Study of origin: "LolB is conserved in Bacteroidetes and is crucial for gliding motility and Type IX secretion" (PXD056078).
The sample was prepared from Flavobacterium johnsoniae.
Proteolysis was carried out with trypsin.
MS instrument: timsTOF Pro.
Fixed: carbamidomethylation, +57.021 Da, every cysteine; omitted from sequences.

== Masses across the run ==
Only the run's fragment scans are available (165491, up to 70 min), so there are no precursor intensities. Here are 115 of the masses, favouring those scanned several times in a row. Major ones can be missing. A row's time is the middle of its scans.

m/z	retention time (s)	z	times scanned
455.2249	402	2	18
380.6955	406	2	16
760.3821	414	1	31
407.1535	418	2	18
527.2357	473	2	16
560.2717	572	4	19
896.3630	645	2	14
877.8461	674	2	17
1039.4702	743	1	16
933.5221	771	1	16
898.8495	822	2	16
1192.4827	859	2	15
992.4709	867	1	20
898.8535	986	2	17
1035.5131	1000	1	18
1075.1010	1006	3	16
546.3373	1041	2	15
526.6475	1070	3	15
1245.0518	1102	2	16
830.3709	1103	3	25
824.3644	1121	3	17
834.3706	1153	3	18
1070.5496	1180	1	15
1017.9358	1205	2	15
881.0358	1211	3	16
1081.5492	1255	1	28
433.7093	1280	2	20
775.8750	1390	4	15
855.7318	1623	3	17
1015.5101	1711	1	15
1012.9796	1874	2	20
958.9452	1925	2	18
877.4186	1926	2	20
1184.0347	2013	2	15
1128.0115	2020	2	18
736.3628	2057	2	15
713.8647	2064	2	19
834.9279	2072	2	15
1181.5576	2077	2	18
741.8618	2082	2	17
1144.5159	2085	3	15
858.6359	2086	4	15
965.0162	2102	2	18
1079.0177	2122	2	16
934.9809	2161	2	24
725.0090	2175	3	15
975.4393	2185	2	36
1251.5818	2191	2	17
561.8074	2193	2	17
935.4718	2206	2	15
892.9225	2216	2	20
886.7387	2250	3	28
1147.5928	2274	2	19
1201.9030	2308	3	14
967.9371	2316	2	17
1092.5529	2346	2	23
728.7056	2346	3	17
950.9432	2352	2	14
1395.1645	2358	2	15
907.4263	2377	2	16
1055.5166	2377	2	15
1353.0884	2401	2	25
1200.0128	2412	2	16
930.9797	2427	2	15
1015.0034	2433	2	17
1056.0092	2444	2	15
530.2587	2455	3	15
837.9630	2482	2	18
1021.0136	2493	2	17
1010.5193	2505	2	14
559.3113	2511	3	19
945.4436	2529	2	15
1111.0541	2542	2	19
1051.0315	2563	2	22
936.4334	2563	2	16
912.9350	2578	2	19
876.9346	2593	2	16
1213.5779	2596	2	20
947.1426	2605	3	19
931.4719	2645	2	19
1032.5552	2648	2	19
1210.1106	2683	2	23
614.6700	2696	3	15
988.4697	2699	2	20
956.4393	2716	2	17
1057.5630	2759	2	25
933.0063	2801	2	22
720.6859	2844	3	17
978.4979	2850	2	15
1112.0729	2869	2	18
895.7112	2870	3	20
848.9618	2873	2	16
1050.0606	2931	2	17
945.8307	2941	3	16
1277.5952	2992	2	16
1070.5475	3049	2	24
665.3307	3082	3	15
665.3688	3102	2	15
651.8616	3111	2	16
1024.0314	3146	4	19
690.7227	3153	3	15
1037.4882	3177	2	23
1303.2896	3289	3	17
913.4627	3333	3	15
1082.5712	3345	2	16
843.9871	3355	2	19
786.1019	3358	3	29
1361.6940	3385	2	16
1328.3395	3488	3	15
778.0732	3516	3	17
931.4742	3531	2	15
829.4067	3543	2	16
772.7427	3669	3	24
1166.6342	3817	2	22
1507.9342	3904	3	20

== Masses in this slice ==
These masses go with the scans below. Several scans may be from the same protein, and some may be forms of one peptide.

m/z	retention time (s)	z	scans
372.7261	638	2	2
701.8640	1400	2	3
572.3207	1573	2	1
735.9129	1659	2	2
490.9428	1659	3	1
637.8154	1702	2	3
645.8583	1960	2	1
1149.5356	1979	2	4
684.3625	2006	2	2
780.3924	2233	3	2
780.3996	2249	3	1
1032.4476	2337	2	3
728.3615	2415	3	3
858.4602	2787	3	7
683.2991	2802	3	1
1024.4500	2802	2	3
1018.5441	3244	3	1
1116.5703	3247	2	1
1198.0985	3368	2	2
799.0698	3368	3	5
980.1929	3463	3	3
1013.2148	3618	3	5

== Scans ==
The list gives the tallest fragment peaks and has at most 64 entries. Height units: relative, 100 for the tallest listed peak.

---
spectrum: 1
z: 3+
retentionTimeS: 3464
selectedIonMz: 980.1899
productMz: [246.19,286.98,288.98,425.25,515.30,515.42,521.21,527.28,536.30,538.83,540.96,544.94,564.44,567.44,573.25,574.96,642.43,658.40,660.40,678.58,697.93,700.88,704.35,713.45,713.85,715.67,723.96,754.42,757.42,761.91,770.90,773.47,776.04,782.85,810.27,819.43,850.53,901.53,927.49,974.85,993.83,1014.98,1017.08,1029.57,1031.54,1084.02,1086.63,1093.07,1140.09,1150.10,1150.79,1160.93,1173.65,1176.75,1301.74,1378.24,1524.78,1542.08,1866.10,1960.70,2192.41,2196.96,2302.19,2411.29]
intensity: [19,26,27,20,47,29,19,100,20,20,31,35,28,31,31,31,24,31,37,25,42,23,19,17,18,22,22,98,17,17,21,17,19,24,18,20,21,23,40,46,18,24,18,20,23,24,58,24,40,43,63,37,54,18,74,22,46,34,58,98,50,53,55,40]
Fragment ions:
246.19,y2 +VK
660.40,y6
773.47,y7 +I
901.53,y8 +Q
1029.57,y9 +Q
515.30,y9²⁺
1086.63,y10 +G
1173.65,y11 +S
700.88,y13²⁺ +VQ
1093.07,y20²⁺
1150.10,y21²⁺ +N
527.28,b5
754.42,b7 +IN
Likeliest peptide: ALQDVINPLTNEVMVQSGQQITEAIVK
Certainty: fairly high, 90%
Protein: DNA-directed RNA polymerase subunit beta' (rpoC, A5FIJ4)

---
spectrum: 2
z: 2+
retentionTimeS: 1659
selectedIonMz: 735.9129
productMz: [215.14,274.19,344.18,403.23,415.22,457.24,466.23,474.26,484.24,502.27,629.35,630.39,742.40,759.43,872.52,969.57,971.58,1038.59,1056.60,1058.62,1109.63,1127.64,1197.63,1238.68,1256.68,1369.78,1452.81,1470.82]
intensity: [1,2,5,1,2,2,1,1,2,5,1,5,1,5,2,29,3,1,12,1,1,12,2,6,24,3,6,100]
Fragment ions:
274.19,y2 +VR
403.23,y3 +E
630.39,y5 +KV
759.43,y6 +E
872.52,y7 +I
969.57,y8 +P
1056.60,y9 +S
1127.64,y10 +A
1256.68,y11 +E
1369.78,y12 +I
215.14,b2 +TI
344.18,b3 +E
415.22,b4 +A
1197.63,b11
1038.59,y9-H2O
1109.63,y10-H2O
1238.68,y11-H2O
484.24,b5-H2O
1470.82,precursor
Likeliest peptide: TIEASPIEKVEVR
Certainty: high, 99%
Protein: DNA-directed RNA polymerase subunit beta' (rpoC, A5FIJ4)

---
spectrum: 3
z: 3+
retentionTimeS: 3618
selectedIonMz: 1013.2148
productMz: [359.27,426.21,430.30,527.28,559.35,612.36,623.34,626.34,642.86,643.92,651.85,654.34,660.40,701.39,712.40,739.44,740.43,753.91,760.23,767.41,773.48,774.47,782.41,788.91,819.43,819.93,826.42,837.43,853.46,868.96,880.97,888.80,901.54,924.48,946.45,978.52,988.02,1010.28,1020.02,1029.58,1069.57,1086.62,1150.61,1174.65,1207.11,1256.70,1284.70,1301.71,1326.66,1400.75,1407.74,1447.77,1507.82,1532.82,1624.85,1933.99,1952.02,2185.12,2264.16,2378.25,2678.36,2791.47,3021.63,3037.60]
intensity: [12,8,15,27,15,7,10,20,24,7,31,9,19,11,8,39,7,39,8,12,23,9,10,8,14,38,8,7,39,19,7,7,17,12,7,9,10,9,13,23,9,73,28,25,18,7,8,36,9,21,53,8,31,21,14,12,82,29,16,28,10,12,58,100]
Compared with scan 1, this peptide measures about 99.07 Da heavier. Shared peaks include that scan's y6, y7, y8, y9 and y10.
Fragment ions:
359.27,y3 +IVK
430.30,y4 +A
559.35,y5 +E
660.40,y6 +T
773.48,y7 +I
901.54,y8 +Q
1029.58,y9 +Q
1086.62,y10 +G
1301.71,y12 +QS
1400.75,y13 +V
988.02,y18²⁺
2185.12,y20 +PL
527.28,b5
626.34,b6 +V
739.44,b7 +I
853.46,b8 +N
1407.74,b13
1952.02,b18
2378.25,b22
1284.70,y12-NH3
642.86,y12-NH3²⁺
1933.99,b18-H2O
Likeliest peptide: VALQDVINPLTNEVMVQSGQQITEAIVK
Certainty: high, 99%
Protein: DNA-directed RNA polymerase subunit beta' (rpoC, A5FIJ4)

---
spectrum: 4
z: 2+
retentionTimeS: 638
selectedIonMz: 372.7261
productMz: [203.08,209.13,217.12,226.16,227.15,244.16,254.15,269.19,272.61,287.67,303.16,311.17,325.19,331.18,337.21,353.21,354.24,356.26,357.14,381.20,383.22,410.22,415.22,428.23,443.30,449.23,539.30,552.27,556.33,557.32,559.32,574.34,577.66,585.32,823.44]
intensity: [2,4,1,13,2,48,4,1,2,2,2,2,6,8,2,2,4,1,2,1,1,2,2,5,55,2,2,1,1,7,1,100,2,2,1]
Fragment ions:
244.16,y2 +PK
443.30,y4 +AK
574.34,y5 +M
287.67,y5²⁺
226.16,y2-H2O
557.32,y5-NH3
203.08,internal MA
331.18,internal MAK
Likeliest peptide: GLMAKPK
Certainty: fairly high, 85%
Protein: DNA-directed RNA polymerase subunit beta' (rpoC, A5FIJ4)

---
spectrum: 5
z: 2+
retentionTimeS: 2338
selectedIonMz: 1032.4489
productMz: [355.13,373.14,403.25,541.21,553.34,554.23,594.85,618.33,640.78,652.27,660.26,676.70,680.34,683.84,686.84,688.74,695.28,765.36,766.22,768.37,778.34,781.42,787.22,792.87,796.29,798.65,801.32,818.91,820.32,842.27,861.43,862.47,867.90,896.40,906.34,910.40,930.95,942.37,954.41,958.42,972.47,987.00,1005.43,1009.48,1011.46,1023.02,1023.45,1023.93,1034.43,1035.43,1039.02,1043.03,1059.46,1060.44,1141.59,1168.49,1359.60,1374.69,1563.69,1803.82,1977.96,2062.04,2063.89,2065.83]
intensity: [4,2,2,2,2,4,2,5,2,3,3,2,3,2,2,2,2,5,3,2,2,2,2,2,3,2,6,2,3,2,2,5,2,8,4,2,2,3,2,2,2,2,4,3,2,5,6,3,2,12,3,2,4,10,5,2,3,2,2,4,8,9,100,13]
Fragment ions:
618.33,y6
765.36,y7 +M(ox)
896.40,y8 +M
1059.46,y9 +Y
1359.60,y12 +NSV
1563.69,y14 +GF
910.40,y16²⁺ +QQ
373.14,b3 +EDQ
1005.43,b9
1168.49,b10 +Y
355.13,b3-H2O
801.32,b7-H2O
1023.45,precursor-H2O²⁺
1023.93,precursor-NH3²⁺
2063.89,precursor
Likeliest peptide: EDQQGFNSVYMM(ox)LDSGAR
Certainty: fairly high, 90%
Protein: DNA-directed RNA polymerase subunit beta' (rpoC, A5FIJ4)

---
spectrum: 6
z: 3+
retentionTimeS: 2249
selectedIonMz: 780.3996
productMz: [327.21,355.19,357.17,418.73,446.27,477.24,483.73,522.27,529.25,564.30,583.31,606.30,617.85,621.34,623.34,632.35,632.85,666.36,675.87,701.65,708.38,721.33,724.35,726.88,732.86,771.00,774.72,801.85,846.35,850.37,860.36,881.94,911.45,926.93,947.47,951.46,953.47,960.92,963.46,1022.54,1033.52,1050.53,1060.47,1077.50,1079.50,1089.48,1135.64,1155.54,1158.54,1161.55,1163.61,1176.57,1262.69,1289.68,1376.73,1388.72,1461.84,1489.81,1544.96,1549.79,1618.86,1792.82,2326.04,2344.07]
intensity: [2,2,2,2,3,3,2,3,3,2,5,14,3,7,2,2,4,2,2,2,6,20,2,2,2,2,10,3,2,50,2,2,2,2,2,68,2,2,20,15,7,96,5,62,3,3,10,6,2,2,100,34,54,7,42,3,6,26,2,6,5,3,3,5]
Fragment ions:
446.27,y4
606.30,y5 +C
721.33,y6 +D
850.37,y7 +E
963.46,y8 +I
1077.50,y9 +N
1176.57,y10 +V
1289.68,y11 +I
1388.72,y12 +V
522.27,b4
621.34,b5 +V
708.38,b6 +S
418.73,b7²⁺ +Q
951.46,b8 +D
1050.53,b9 +V
1163.61,b10 +I
1262.69,b11 +V
1376.73,b12 +N
1489.81,b13 +I
1618.86,b14 +E
947.47,b16²⁺ +DC
1060.47,y9-NH3
1158.54,y10-H2O
1033.52,b9-NH3
623.34,b11-NH3²⁺
1022.54,a9
774.72,precursor-NH3³⁺
357.17,internal NIE
Likeliest peptide: RLHDVSQDVIVNIEDCGTLR
Certainty: high, 99%
Protein: DNA-directed RNA polymerase subunit beta' (rpoC, A5FIJ4)

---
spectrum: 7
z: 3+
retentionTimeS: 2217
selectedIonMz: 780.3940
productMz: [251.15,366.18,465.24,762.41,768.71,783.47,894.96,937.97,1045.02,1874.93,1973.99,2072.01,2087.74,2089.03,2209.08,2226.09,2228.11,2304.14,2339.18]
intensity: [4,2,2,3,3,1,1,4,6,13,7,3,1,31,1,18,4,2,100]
Fragment ions:
1874.93,y17
937.97,y17²⁺
1973.99,y18 +V
2089.03,y19 +D
1045.02,y19²⁺
2226.09,y20 +H
251.15,b2 +LH
366.18,b3 +D
465.24,b4 +V
2072.01,y19-NH3
2209.08,y20-NH3
2339.18,precursor
Likeliest peptide: LHDVSQDVIVNIEDCGTLRGV
Certainty: low, 60%
Protein: DNA-directed RNA polymerase subunit beta' (rpoC, A5FIJ4), if the peptide is right

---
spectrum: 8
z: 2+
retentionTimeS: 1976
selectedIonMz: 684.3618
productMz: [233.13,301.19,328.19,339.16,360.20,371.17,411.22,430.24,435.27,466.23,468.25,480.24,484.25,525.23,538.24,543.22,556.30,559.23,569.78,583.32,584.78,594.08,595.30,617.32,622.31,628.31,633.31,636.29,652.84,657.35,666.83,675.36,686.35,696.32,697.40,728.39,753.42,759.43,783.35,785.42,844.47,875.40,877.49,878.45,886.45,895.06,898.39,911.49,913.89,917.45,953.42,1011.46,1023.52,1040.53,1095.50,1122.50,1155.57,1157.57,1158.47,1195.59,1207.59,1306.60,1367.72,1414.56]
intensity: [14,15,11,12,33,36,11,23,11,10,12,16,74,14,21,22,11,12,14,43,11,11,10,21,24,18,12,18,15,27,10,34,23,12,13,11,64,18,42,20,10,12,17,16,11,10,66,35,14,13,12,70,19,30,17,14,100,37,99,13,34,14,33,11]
Fragment ions:
371.17,y3 +NTH
484.25,y4 +L
583.32,y5 +V
753.42,y7 +GI
911.49,y9 +GT
1040.53,y10 +E
1155.57,y11 +D
328.19,b3 +LVD
1023.52,y10-NH3
569.78,y11-NH3²⁺
675.36,precursor-H2O²⁺
1367.72,precursor
Likeliest peptide: LVDEGTGIVLNTH
Certainty: high, 99%
Protein: DNA-directed RNA polymerase subunit beta' (rpoC, A5FIJ4)

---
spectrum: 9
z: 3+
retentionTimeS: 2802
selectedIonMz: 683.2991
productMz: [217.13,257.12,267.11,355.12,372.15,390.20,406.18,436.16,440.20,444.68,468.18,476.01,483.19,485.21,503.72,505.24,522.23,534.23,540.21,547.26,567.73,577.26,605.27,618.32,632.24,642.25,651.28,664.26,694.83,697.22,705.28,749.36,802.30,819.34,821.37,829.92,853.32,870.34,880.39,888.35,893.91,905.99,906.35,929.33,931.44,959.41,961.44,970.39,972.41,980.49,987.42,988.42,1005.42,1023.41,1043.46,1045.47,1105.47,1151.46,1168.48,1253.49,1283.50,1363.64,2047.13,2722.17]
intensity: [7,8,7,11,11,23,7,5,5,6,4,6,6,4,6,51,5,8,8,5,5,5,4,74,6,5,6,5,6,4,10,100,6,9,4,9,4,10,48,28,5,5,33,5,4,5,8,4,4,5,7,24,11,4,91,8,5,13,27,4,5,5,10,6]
Compared with scan 5, this peptide measures about 16.01 Da lighter. Shared peaks include scan 5's b9, b10 and y6. Shifted by that mass: that scan's y7 to 749.36, y8 to 880.39, y9 to 1043.46.
Fragment ions:
390.20,y4
505.24,y5 +D
618.32,y6 +L
749.36,y7 +M
880.39,y8 +M
1043.46,y9 +Y
522.23,y9²⁺
705.28,b6
906.35,b8 +NS
1005.42,b9 +V
1168.48,b10 +Y
893.91,y16-NH3²⁺
540.21,b5-H2O
802.30,b7-NH3
888.35,b8-H2O
987.42,b9-H2O
1151.46,b10-NH3
257.12,internal QQ
372.15,internal DQQ
Likeliest peptide: EDQQGFNSVYMMLDSGAR
Certainty: high, 99%
Protein: DNA-directed RNA polymerase subunit beta' (rpoC, A5FIJ4)

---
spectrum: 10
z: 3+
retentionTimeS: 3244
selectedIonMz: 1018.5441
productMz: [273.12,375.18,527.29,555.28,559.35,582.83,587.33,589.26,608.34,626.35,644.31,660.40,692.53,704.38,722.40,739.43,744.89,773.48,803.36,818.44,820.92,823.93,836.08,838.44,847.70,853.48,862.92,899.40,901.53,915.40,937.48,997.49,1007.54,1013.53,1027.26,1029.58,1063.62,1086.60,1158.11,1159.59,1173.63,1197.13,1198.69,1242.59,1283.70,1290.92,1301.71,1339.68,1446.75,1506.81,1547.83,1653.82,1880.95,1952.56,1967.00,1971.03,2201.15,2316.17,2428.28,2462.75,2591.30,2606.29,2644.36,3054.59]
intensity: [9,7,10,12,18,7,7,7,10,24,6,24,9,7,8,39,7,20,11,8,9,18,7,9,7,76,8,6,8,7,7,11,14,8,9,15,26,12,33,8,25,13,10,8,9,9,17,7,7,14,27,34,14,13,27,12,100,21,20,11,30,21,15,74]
Against scan 3, this peptide measures about 15.99 Da heavier. Shared peaks include that scan's b8, y5, y6, y7, y8, y9, y10 and y12. Shifted by that mass: that scan's y20 to 2201.15.
Fragment ions:
559.35,y5
660.40,y6 +T
773.48,y7 +I
901.53,y8 +Q
1029.58,y9 +Q
1086.60,y10 +G
1173.63,y11 +S
587.33,y11²⁺
1301.71,y12 +Q
1547.83,y14 +M(ox)V
823.93,y15²⁺ +V
2201.15,y20
1158.11,y21²⁺ +N
2428.28,y22 +I
527.29,b5
626.35,b6 +V
739.43,b7 +I
853.48,b8 +N
1063.62,b10 +PL
1506.81,b14
1880.95,b17 +M(ox)VQ
1283.70,y12-H2O
608.34,b6-H2O
722.40,b7-NH3
2606.29,b24-H2O
273.12,internal QSG
Likeliest peptide: VALQDVINPLTNEVM(ox)VQSGQQITEAIVK
Certainty: high, 99%
Protein: DNA-directed RNA polymerase subunit beta' (rpoC, A5FIJ4)

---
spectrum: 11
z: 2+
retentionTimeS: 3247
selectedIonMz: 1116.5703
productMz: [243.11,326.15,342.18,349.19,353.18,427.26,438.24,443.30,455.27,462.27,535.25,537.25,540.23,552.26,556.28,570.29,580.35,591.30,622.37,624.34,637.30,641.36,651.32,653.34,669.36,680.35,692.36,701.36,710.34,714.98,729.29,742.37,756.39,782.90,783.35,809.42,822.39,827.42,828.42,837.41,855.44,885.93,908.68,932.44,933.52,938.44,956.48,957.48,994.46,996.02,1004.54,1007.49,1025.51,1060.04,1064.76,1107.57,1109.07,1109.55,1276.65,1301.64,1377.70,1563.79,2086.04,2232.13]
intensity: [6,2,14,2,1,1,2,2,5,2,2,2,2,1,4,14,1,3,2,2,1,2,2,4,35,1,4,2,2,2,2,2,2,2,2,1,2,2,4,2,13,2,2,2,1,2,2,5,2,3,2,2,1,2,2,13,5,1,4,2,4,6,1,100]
Fragment ions:
349.19,y3 +AMK
462.27,y4 +L
692.36,y6 +TE
933.52,y8 +QL
1004.54,y9 +A
1276.65,y12 +SAN
1377.70,y13 +T
1563.79,y14 +W
243.11,b2 +NQ
342.18,b3 +V
570.29,b5 +ID
669.36,b6 +V
855.44,b7 +W
956.48,b8 +T
2086.04,b19
680.35,y13-H2O²⁺
438.24,b4-NH3
1025.51,b9-H2O
641.36,a6
1107.57,precursor-H2O²⁺
2232.13,precursor
Likeliest peptide: NQVIDVWTSANAQLTELAMK
Certainty: high, 99%
Protein: DNA-directed RNA polymerase subunit beta' (rpoC, A5FIJ4)

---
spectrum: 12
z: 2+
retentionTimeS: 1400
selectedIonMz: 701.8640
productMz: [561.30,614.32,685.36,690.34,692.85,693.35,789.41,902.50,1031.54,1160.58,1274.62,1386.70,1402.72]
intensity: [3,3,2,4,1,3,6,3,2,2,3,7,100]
Fragment ions:
561.30,y5
690.34,y6 +E
789.41,y7 +V
902.50,y8 +I
1031.54,y9 +E
1160.58,y10 +E
1274.62,y11 +N
614.32,b5
692.85,precursor-H2O²⁺
693.35,precursor-NH3²⁺
1402.72,precursor
Likeliest peptide: KNEEIVESLGER
Certainty: high, 99%
Protein: DNA-directed RNA polymerase subunit beta' (rpoC, A5FIJ4)

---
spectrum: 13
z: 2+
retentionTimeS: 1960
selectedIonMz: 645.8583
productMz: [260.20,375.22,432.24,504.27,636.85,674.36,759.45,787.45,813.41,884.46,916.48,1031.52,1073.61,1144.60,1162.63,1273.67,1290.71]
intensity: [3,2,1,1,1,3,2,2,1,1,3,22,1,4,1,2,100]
Fragment ions:
260.20,y2 +LK
375.22,y3 +D
504.27,y4 +E
432.24,b4
674.36,b6 +LE
787.45,b7 +I
916.48,b8 +E
1031.52,b9 +D
1144.60,b10 +L
759.45,a7
636.85,precursor-H2O²⁺
1290.71,precursor
Likeliest peptide: FAGRLEIEDLK
Certainty: high, 99%
Protein: DNA-directed RNA polymerase subunit beta' (rpoC, A5FIJ4)

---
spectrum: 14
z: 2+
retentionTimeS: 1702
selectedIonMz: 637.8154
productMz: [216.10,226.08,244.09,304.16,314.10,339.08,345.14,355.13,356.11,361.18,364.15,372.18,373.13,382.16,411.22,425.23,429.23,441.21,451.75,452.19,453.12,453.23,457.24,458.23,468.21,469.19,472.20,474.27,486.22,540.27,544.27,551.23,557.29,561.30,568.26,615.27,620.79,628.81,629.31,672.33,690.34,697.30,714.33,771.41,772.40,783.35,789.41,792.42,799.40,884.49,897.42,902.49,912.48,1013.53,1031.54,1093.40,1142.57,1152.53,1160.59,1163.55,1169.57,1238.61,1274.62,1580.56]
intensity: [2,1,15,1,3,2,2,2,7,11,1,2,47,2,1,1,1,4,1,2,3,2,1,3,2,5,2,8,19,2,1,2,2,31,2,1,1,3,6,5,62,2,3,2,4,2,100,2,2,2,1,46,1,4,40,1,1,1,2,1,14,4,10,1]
Against scan 12, this peptide measures about 128.10 Da lighter. Recurring here: scan 12's y5, y6, y7, y8, y9 and y10. Shifted by that mass: scan 12's b5 to 486.22 (b4 here).
Fragment ions:
304.16,y2 +ER
361.18,y3 +G
474.27,y4 +L
561.30,y5 +S
690.34,y6 +E
789.41,y7 +V
902.49,y8 +I
451.75,y8²⁺
1031.54,y9 +E
1160.59,y10 +E
244.09,b2 +NE
373.13,b3 +E
486.22,b4 +I
714.33,b6 +VE
457.24,y4-NH3
544.27,y5-NH3
672.33,y6-H2O
771.41,y7-H2O
884.49,y8-H2O
1013.53,y9-H2O
1142.57,y10-H2O
226.08,b2-H2O
355.13,b3-H2O
356.11,b3-NH3
468.21,b4-H2O
469.19,b4-NH3
568.26,b5-NH3
697.30,b6-NH3
783.35,b7-H2O
897.42,b8-NH3
216.10,a2
345.14,a3
458.23,a4
628.81,precursor-H2O²⁺
629.31,precursor-NH3²⁺
1274.62,precursor
372.18,internal EEI
429.23,internal IVES
Likeliest peptide: NEEIVESLGER
Certainty: high, 99%
Protein: DNA-directed RNA polymerase subunit beta' (rpoC, A5FIJ4)

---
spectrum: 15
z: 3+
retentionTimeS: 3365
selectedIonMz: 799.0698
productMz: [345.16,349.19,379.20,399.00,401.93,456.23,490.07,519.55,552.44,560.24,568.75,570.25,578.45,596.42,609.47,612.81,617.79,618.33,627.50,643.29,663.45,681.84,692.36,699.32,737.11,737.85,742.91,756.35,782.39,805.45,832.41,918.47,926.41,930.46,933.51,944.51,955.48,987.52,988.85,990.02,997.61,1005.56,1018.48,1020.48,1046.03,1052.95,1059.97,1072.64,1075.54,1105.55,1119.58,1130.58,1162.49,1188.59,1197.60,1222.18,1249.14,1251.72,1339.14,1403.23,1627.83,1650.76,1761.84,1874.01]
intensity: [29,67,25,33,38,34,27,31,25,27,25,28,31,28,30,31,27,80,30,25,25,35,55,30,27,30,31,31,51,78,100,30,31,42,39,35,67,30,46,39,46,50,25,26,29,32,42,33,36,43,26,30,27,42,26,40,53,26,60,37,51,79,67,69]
Relative to scan 11, this peptide measures about 163.06 Da heavier. The peaks in common include scan 11's y3, y6 and y8. Shifted by that mass: scan 11's b6 to 832.41 (b7 here), b7 to 1018.48 (b8 here).
Fragment ions:
349.19,y3 +AMK
692.36,y6 +TEL
805.45,y7 +L
933.51,y8 +Q
782.39,y14²⁺
618.33,b5
832.41,b7 +DV
1018.48,b8 +W
987.52,y9-NH3
1188.59,b10-H2O
Likeliest peptide: YNQVIDVWTSANAQLTELAMK
Certainty: fairly high, 90%
Protein: DNA-directed RNA polymerase subunit beta' (rpoC, A5FIJ4)

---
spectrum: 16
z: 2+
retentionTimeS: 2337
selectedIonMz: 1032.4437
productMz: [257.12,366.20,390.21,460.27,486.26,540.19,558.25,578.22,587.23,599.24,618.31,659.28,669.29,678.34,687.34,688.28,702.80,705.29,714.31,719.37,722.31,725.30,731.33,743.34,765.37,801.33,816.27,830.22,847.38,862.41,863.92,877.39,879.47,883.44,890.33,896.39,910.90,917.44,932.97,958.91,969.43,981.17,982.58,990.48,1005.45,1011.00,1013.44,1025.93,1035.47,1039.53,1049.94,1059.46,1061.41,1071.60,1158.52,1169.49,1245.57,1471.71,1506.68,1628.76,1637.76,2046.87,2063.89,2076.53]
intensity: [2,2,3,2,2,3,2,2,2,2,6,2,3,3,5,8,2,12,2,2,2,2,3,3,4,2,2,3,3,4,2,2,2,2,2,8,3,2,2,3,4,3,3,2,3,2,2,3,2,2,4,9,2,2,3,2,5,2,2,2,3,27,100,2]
The same precursor as scan 5 and at about the same time. Recurring here: that scan's y6, y8 and y9.
Fragment ions:
390.21,y4
618.31,y6 +LD
896.39,y8 +MM(ox)
1059.46,y9 +Y
1158.52,y10 +V
1245.57,y11 +S
1506.68,y13 +FN
705.29,b6
958.91,y17-H2O²⁺
801.33,b7-H2O
2063.89,precursor
Likeliest peptide: EDQQGFNSVYMM(ox)LDSGAR
Certainty: low, 50%
Could also be: EDQQGFNSVYM(ox)MLDSGAR [low, 40%]
Same sequence; the site is what is uncertain.
Protein: DNA-directed RNA polymerase subunit beta' (rpoC, A5FIJ4)

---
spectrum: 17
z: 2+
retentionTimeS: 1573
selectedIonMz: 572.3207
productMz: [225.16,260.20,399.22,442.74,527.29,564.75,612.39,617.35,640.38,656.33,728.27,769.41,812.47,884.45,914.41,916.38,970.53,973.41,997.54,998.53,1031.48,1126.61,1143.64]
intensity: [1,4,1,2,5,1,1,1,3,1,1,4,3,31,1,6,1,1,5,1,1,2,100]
Compared with scan 13, the neutral mass is about 147.08 Da lighter. Shared peaks include scan 13's y2. Moved by the same mass: scan 13's b6 to 527.29 (b5 here), b7 to 640.38 (b6 here), b8 to 769.41 (b7 here), b9 to 884.45 (b8 here), b10 to 997.54 (b9 here).
Fragment ions:
260.20,y2 +LK
617.35,y5 +IED
527.29,b5
640.38,b6 +I
769.41,b7 +E
884.45,b8 +D
442.74,b8²⁺
997.54,b9 +L
612.39,a6
1143.64,precursor
Likeliest peptide: AGRLEIEDLK
Certainty: high, 99%
Protein: DNA-directed RNA polymerase subunit beta' (rpoC, A5FIJ4)

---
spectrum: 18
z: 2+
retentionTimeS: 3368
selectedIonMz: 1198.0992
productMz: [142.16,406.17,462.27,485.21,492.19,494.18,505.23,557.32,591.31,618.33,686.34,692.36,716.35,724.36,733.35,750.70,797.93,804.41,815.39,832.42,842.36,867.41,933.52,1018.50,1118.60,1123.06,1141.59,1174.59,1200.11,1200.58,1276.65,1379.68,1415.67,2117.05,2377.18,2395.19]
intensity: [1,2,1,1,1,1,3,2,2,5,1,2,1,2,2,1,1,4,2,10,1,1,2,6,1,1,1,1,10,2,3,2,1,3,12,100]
The same neutral mass as scan 15, in a different charge state and at about the same time. Shared peaks include that scan's b5, b7, b8, y6 and y8.
Fragment ions:
462.27,y4
591.31,y5 +E
692.36,y6 +T
933.52,y8 +QL
1118.60,y10 +NA
1276.65,y12 +SA
406.17,b3 +YNQ
505.23,b4 +V
618.33,b5 +I
733.35,b6 +D
832.42,b7 +V
1018.50,b8 +W
815.39,b7-NH3
2395.19,precursor
Likeliest peptide: YNQVIDVWTSANAQLTELAMK
Certainty: high, 99%
Protein: DNA-directed RNA polymerase subunit beta' (rpoC, A5FIJ4)

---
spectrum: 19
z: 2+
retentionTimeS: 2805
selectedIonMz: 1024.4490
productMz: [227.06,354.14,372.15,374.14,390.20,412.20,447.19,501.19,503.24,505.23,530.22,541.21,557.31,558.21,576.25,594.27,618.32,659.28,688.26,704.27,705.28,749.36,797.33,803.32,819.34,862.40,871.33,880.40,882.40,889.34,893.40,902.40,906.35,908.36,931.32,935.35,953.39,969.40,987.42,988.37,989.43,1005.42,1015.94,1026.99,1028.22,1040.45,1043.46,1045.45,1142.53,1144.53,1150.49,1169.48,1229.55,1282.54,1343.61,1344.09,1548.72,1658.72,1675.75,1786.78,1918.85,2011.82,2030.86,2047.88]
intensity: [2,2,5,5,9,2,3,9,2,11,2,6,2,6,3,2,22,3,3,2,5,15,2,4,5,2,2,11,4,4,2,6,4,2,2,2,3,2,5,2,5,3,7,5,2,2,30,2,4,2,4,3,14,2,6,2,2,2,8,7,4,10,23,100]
Same neutral mass as scan 9, at another charge and at about the same time. Recurring here: that scan's b8, b9, y4, y5, y6, y7, y8 and y9.
Fragment ions:
390.20,y4
505.23,y5 +D
618.32,y6 +L
749.36,y7 +M
880.40,y8 +M
1043.46,y9 +Y
1142.53,y10 +V
1229.55,y11 +S
1343.61,y12 +N
1675.75,y15 +QGF
902.40,y16²⁺ +Q
1918.85,y17 +D
501.19,b4
558.21,b5 +G
705.28,b6 +F
819.34,b7 +N
906.35,b8 +S
1005.42,b9 +V
862.40,y8-H2O
1658.72,y15-NH3
1786.78,y16-NH3
893.40,y16-H2O²⁺
227.06,b2-H2O
688.26,b6-NH3
889.34,b8-NH3
987.42,b9-H2O
1150.49,b10-H2O
1015.94,precursor-NH3²⁺
2047.88,precursor
372.15,internal DQQ
447.19,internal MLDS
Likeliest peptide: EDQQGFNSVYMMLDSGAR
Certainty: high, 99%
Protein: DNA-directed RNA polymerase subunit beta' (rpoC, A5FIJ4)

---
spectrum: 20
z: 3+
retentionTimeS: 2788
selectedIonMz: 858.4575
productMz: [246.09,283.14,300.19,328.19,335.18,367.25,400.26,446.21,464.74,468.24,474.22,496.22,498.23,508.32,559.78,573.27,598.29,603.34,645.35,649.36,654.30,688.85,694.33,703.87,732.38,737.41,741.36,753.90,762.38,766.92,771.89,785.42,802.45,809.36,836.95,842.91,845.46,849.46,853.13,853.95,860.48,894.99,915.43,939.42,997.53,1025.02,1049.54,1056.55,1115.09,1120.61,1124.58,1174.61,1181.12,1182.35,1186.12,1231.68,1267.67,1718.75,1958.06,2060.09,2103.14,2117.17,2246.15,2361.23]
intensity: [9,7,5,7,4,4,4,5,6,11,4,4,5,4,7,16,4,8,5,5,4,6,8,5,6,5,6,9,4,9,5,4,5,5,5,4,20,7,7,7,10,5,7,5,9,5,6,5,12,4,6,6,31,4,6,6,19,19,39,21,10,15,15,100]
Compared with scan 8, the neutral mass is about 1205.64 Da heavier. Shared peaks include that scan's b3. Moved by the same mass: scan 8's y9 to 2117.17 (y20 here), y10 to 2246.15 (y21 here), y11 to 2361.23 (y22 here).
Fragment ions:
737.41,y7
997.53,y9 +PY
845.46,y15²⁺
894.99,y16²⁺ +V
2060.09,y19 +TGI
2117.17,y20 +G
2246.15,y21 +E
2361.23,y22 +D
1181.12,y22²⁺
328.19,b3 +LVD
785.42,b8
732.38,b14²⁺
836.95,y15-NH3²⁺
1115.09,y21-NH3²⁺
654.30,b7-H2O
300.19,a3
Likeliest peptide: LVDEGTGIVLNTHNIPYGSSIFVK
Certainty: fairly high, 90%
Protein: DNA-directed RNA polymerase subunit beta' (rpoC, A5FIJ4)

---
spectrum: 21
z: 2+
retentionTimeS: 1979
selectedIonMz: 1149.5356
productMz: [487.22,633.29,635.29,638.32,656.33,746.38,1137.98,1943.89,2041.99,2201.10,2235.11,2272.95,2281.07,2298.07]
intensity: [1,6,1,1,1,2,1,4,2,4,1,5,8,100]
Fragment ions:
633.29,y5
746.38,y6 +I
656.33,b6
638.32,b6-H2O
2298.07,precursor
Likeliest peptide: EQVEGISTNYNM(ox)GLITNNER
Certainty: low, 60%
Protein: DNA-directed RNA polymerase subunit beta' (rpoC, A5FIJ4), if the peptide is right

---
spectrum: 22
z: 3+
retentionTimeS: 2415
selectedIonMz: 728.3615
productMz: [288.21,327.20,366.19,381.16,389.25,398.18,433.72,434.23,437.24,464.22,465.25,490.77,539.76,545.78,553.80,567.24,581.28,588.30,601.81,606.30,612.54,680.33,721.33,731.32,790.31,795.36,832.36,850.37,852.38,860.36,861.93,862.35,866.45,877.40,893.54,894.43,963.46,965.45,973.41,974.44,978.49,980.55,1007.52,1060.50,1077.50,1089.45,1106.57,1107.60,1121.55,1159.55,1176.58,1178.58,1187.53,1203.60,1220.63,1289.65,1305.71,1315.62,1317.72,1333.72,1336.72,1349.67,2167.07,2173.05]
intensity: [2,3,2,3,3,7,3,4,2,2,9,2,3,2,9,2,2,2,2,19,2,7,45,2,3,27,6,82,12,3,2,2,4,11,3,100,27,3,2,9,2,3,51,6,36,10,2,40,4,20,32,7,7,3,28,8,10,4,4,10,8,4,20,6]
Relative to scan 6, this peptide measures about 156.11 Da lighter. Shared peaks include scan 6's y5, y6, y7, y8, y9, y10 and y11. Shifted by that mass: that scan's b8 to 795.36 (b7 here), b9 to 894.43 (b8 here), b10 to 1007.52 (b9 here), b11 to 1106.57 (b10 here), b12 to 1220.63 (b11 here).
Fragment ions:
288.21,y2 +LR
389.25,y3 +T
606.30,y5 +CG
721.33,y6 +D
850.37,y7 +E
963.46,y8 +I
1077.50,y9 +N
1176.58,y10 +V
1289.65,y11 +I
465.25,b4
680.33,b6 +SQ
795.36,b7 +D
398.18,b7²⁺
894.43,b8 +V
1007.52,b9 +I
1106.57,b10 +V
553.80,b10²⁺
1220.63,b11 +N
1333.72,b12 +I
588.30,y5-H2O
832.36,y7-H2O
1159.55,y10-NH3
877.40,b8-NH3
1203.60,b11-NH3
601.81,b11-H2O²⁺
1305.71,a12
Likeliest peptide: LHDVSQDVIVNIEDCGTLR
Certainty: high, 99%
Protein: DNA-directed RNA polymerase subunit beta' (rpoC, A5FIJ4)

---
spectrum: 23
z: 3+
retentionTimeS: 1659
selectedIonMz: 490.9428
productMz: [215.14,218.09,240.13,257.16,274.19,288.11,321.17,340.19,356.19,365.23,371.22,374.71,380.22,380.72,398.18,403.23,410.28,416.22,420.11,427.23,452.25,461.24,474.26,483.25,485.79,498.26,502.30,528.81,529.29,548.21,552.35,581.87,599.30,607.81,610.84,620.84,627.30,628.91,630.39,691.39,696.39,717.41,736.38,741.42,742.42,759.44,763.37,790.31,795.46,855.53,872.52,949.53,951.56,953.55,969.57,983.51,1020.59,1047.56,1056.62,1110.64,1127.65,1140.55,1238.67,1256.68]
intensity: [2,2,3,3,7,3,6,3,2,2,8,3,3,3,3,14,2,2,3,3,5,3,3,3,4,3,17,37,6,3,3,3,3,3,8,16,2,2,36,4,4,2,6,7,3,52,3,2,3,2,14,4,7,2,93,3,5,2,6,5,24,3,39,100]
Same neutral mass as scan 2, in a different charge state and at about the same time. Recurring here: that scan's y3, y5, y6, y7, y8, y9, y10 and y11.
Fragment ions:
274.19,y2 +VR
403.23,y3 +E
502.30,y4 +V
630.39,y5 +K
759.44,y6 +E
380.22,y6²⁺
872.52,y7 +I
969.57,y8 +P
1056.62,y9 +S
528.81,y9²⁺
1127.65,y10 +A
1256.68,y11 +E
215.14,b2 +TI
599.30,b6
257.16,y2-NH3
741.42,y6-H2O
742.42,y6-NH3
371.22,y6-H2O²⁺
951.56,y8-H2O
1238.67,y11-H2O
340.19,internal PIE
Likeliest peptide: TIEASPIEKVEVR
Certainty: high, 99%
Protein: DNA-directed RNA polymerase subunit beta' (rpoC, A5FIJ4)

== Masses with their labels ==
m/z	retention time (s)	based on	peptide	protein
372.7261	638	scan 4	GLMAKPK	rpoC
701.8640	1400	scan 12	KNEEIVESLGER	rpoC
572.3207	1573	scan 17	AGRLEIEDLK	rpoC
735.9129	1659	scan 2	TIEASPIEKVEVR	rpoC
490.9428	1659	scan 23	TIEASPIEKVEVR	rpoC
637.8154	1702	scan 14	NEEIVESLGER	rpoC
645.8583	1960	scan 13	FAGRLEIEDLK	rpoC
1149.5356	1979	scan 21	EQVEGISTNYNM(ox)GLITNNER (uncertain)	rpoC, if the peptide is right
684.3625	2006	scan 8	LVDEGTGIVLNTH	rpoC
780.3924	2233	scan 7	LHDVSQDVIVNIEDCGTLRGV (uncertain)	rpoC, if the peptide is right
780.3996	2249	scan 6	RLHDVSQDVIVNIEDCGTLR	rpoC
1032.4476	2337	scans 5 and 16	EDQQGFNSVYMM(ox)LDSGAR	rpoC
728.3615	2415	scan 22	LHDVSQDVIVNIEDCGTLR	rpoC
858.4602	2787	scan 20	LVDEGTGIVLNTHNIPYGSSIFVK	rpoC
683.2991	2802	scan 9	EDQQGFNSVYMMLDSGAR	rpoC
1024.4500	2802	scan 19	EDQQGFNSVYMMLDSGAR	rpoC
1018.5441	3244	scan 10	VALQDVINPLTNEVM(ox)VQSGQQITEAIVK	rpoC
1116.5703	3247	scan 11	NQVIDVWTSANAQLTELAMK	rpoC
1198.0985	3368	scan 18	YNQVIDVWTSANAQLTELAMK	rpoC
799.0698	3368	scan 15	YNQVIDVWTSANAQLTELAMK	rpoC
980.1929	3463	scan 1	ALQDVINPLTNEVMVQSGQQITEAIVK	rpoC
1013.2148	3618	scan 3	VALQDVINPLTNEVMVQSGQQITEAIVK	rpoC

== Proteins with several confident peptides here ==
- Scans 1, 2, 3, 4, 5, 6, 8, 9, 10, 11, 12, 13, 14, 15, 16, 17, 18, 19, 20, 22 and 23: 15 peptides of DNA-directed RNA polymerase subunit beta' (rpoC, A5FIJ4). These scans cover residues 699-719, 723-740, 754-760, 814-833, 842-853, 858-898, 969-979 and 1003-1026 of its 1436 residues. Scans 7 and 21 may belong here too.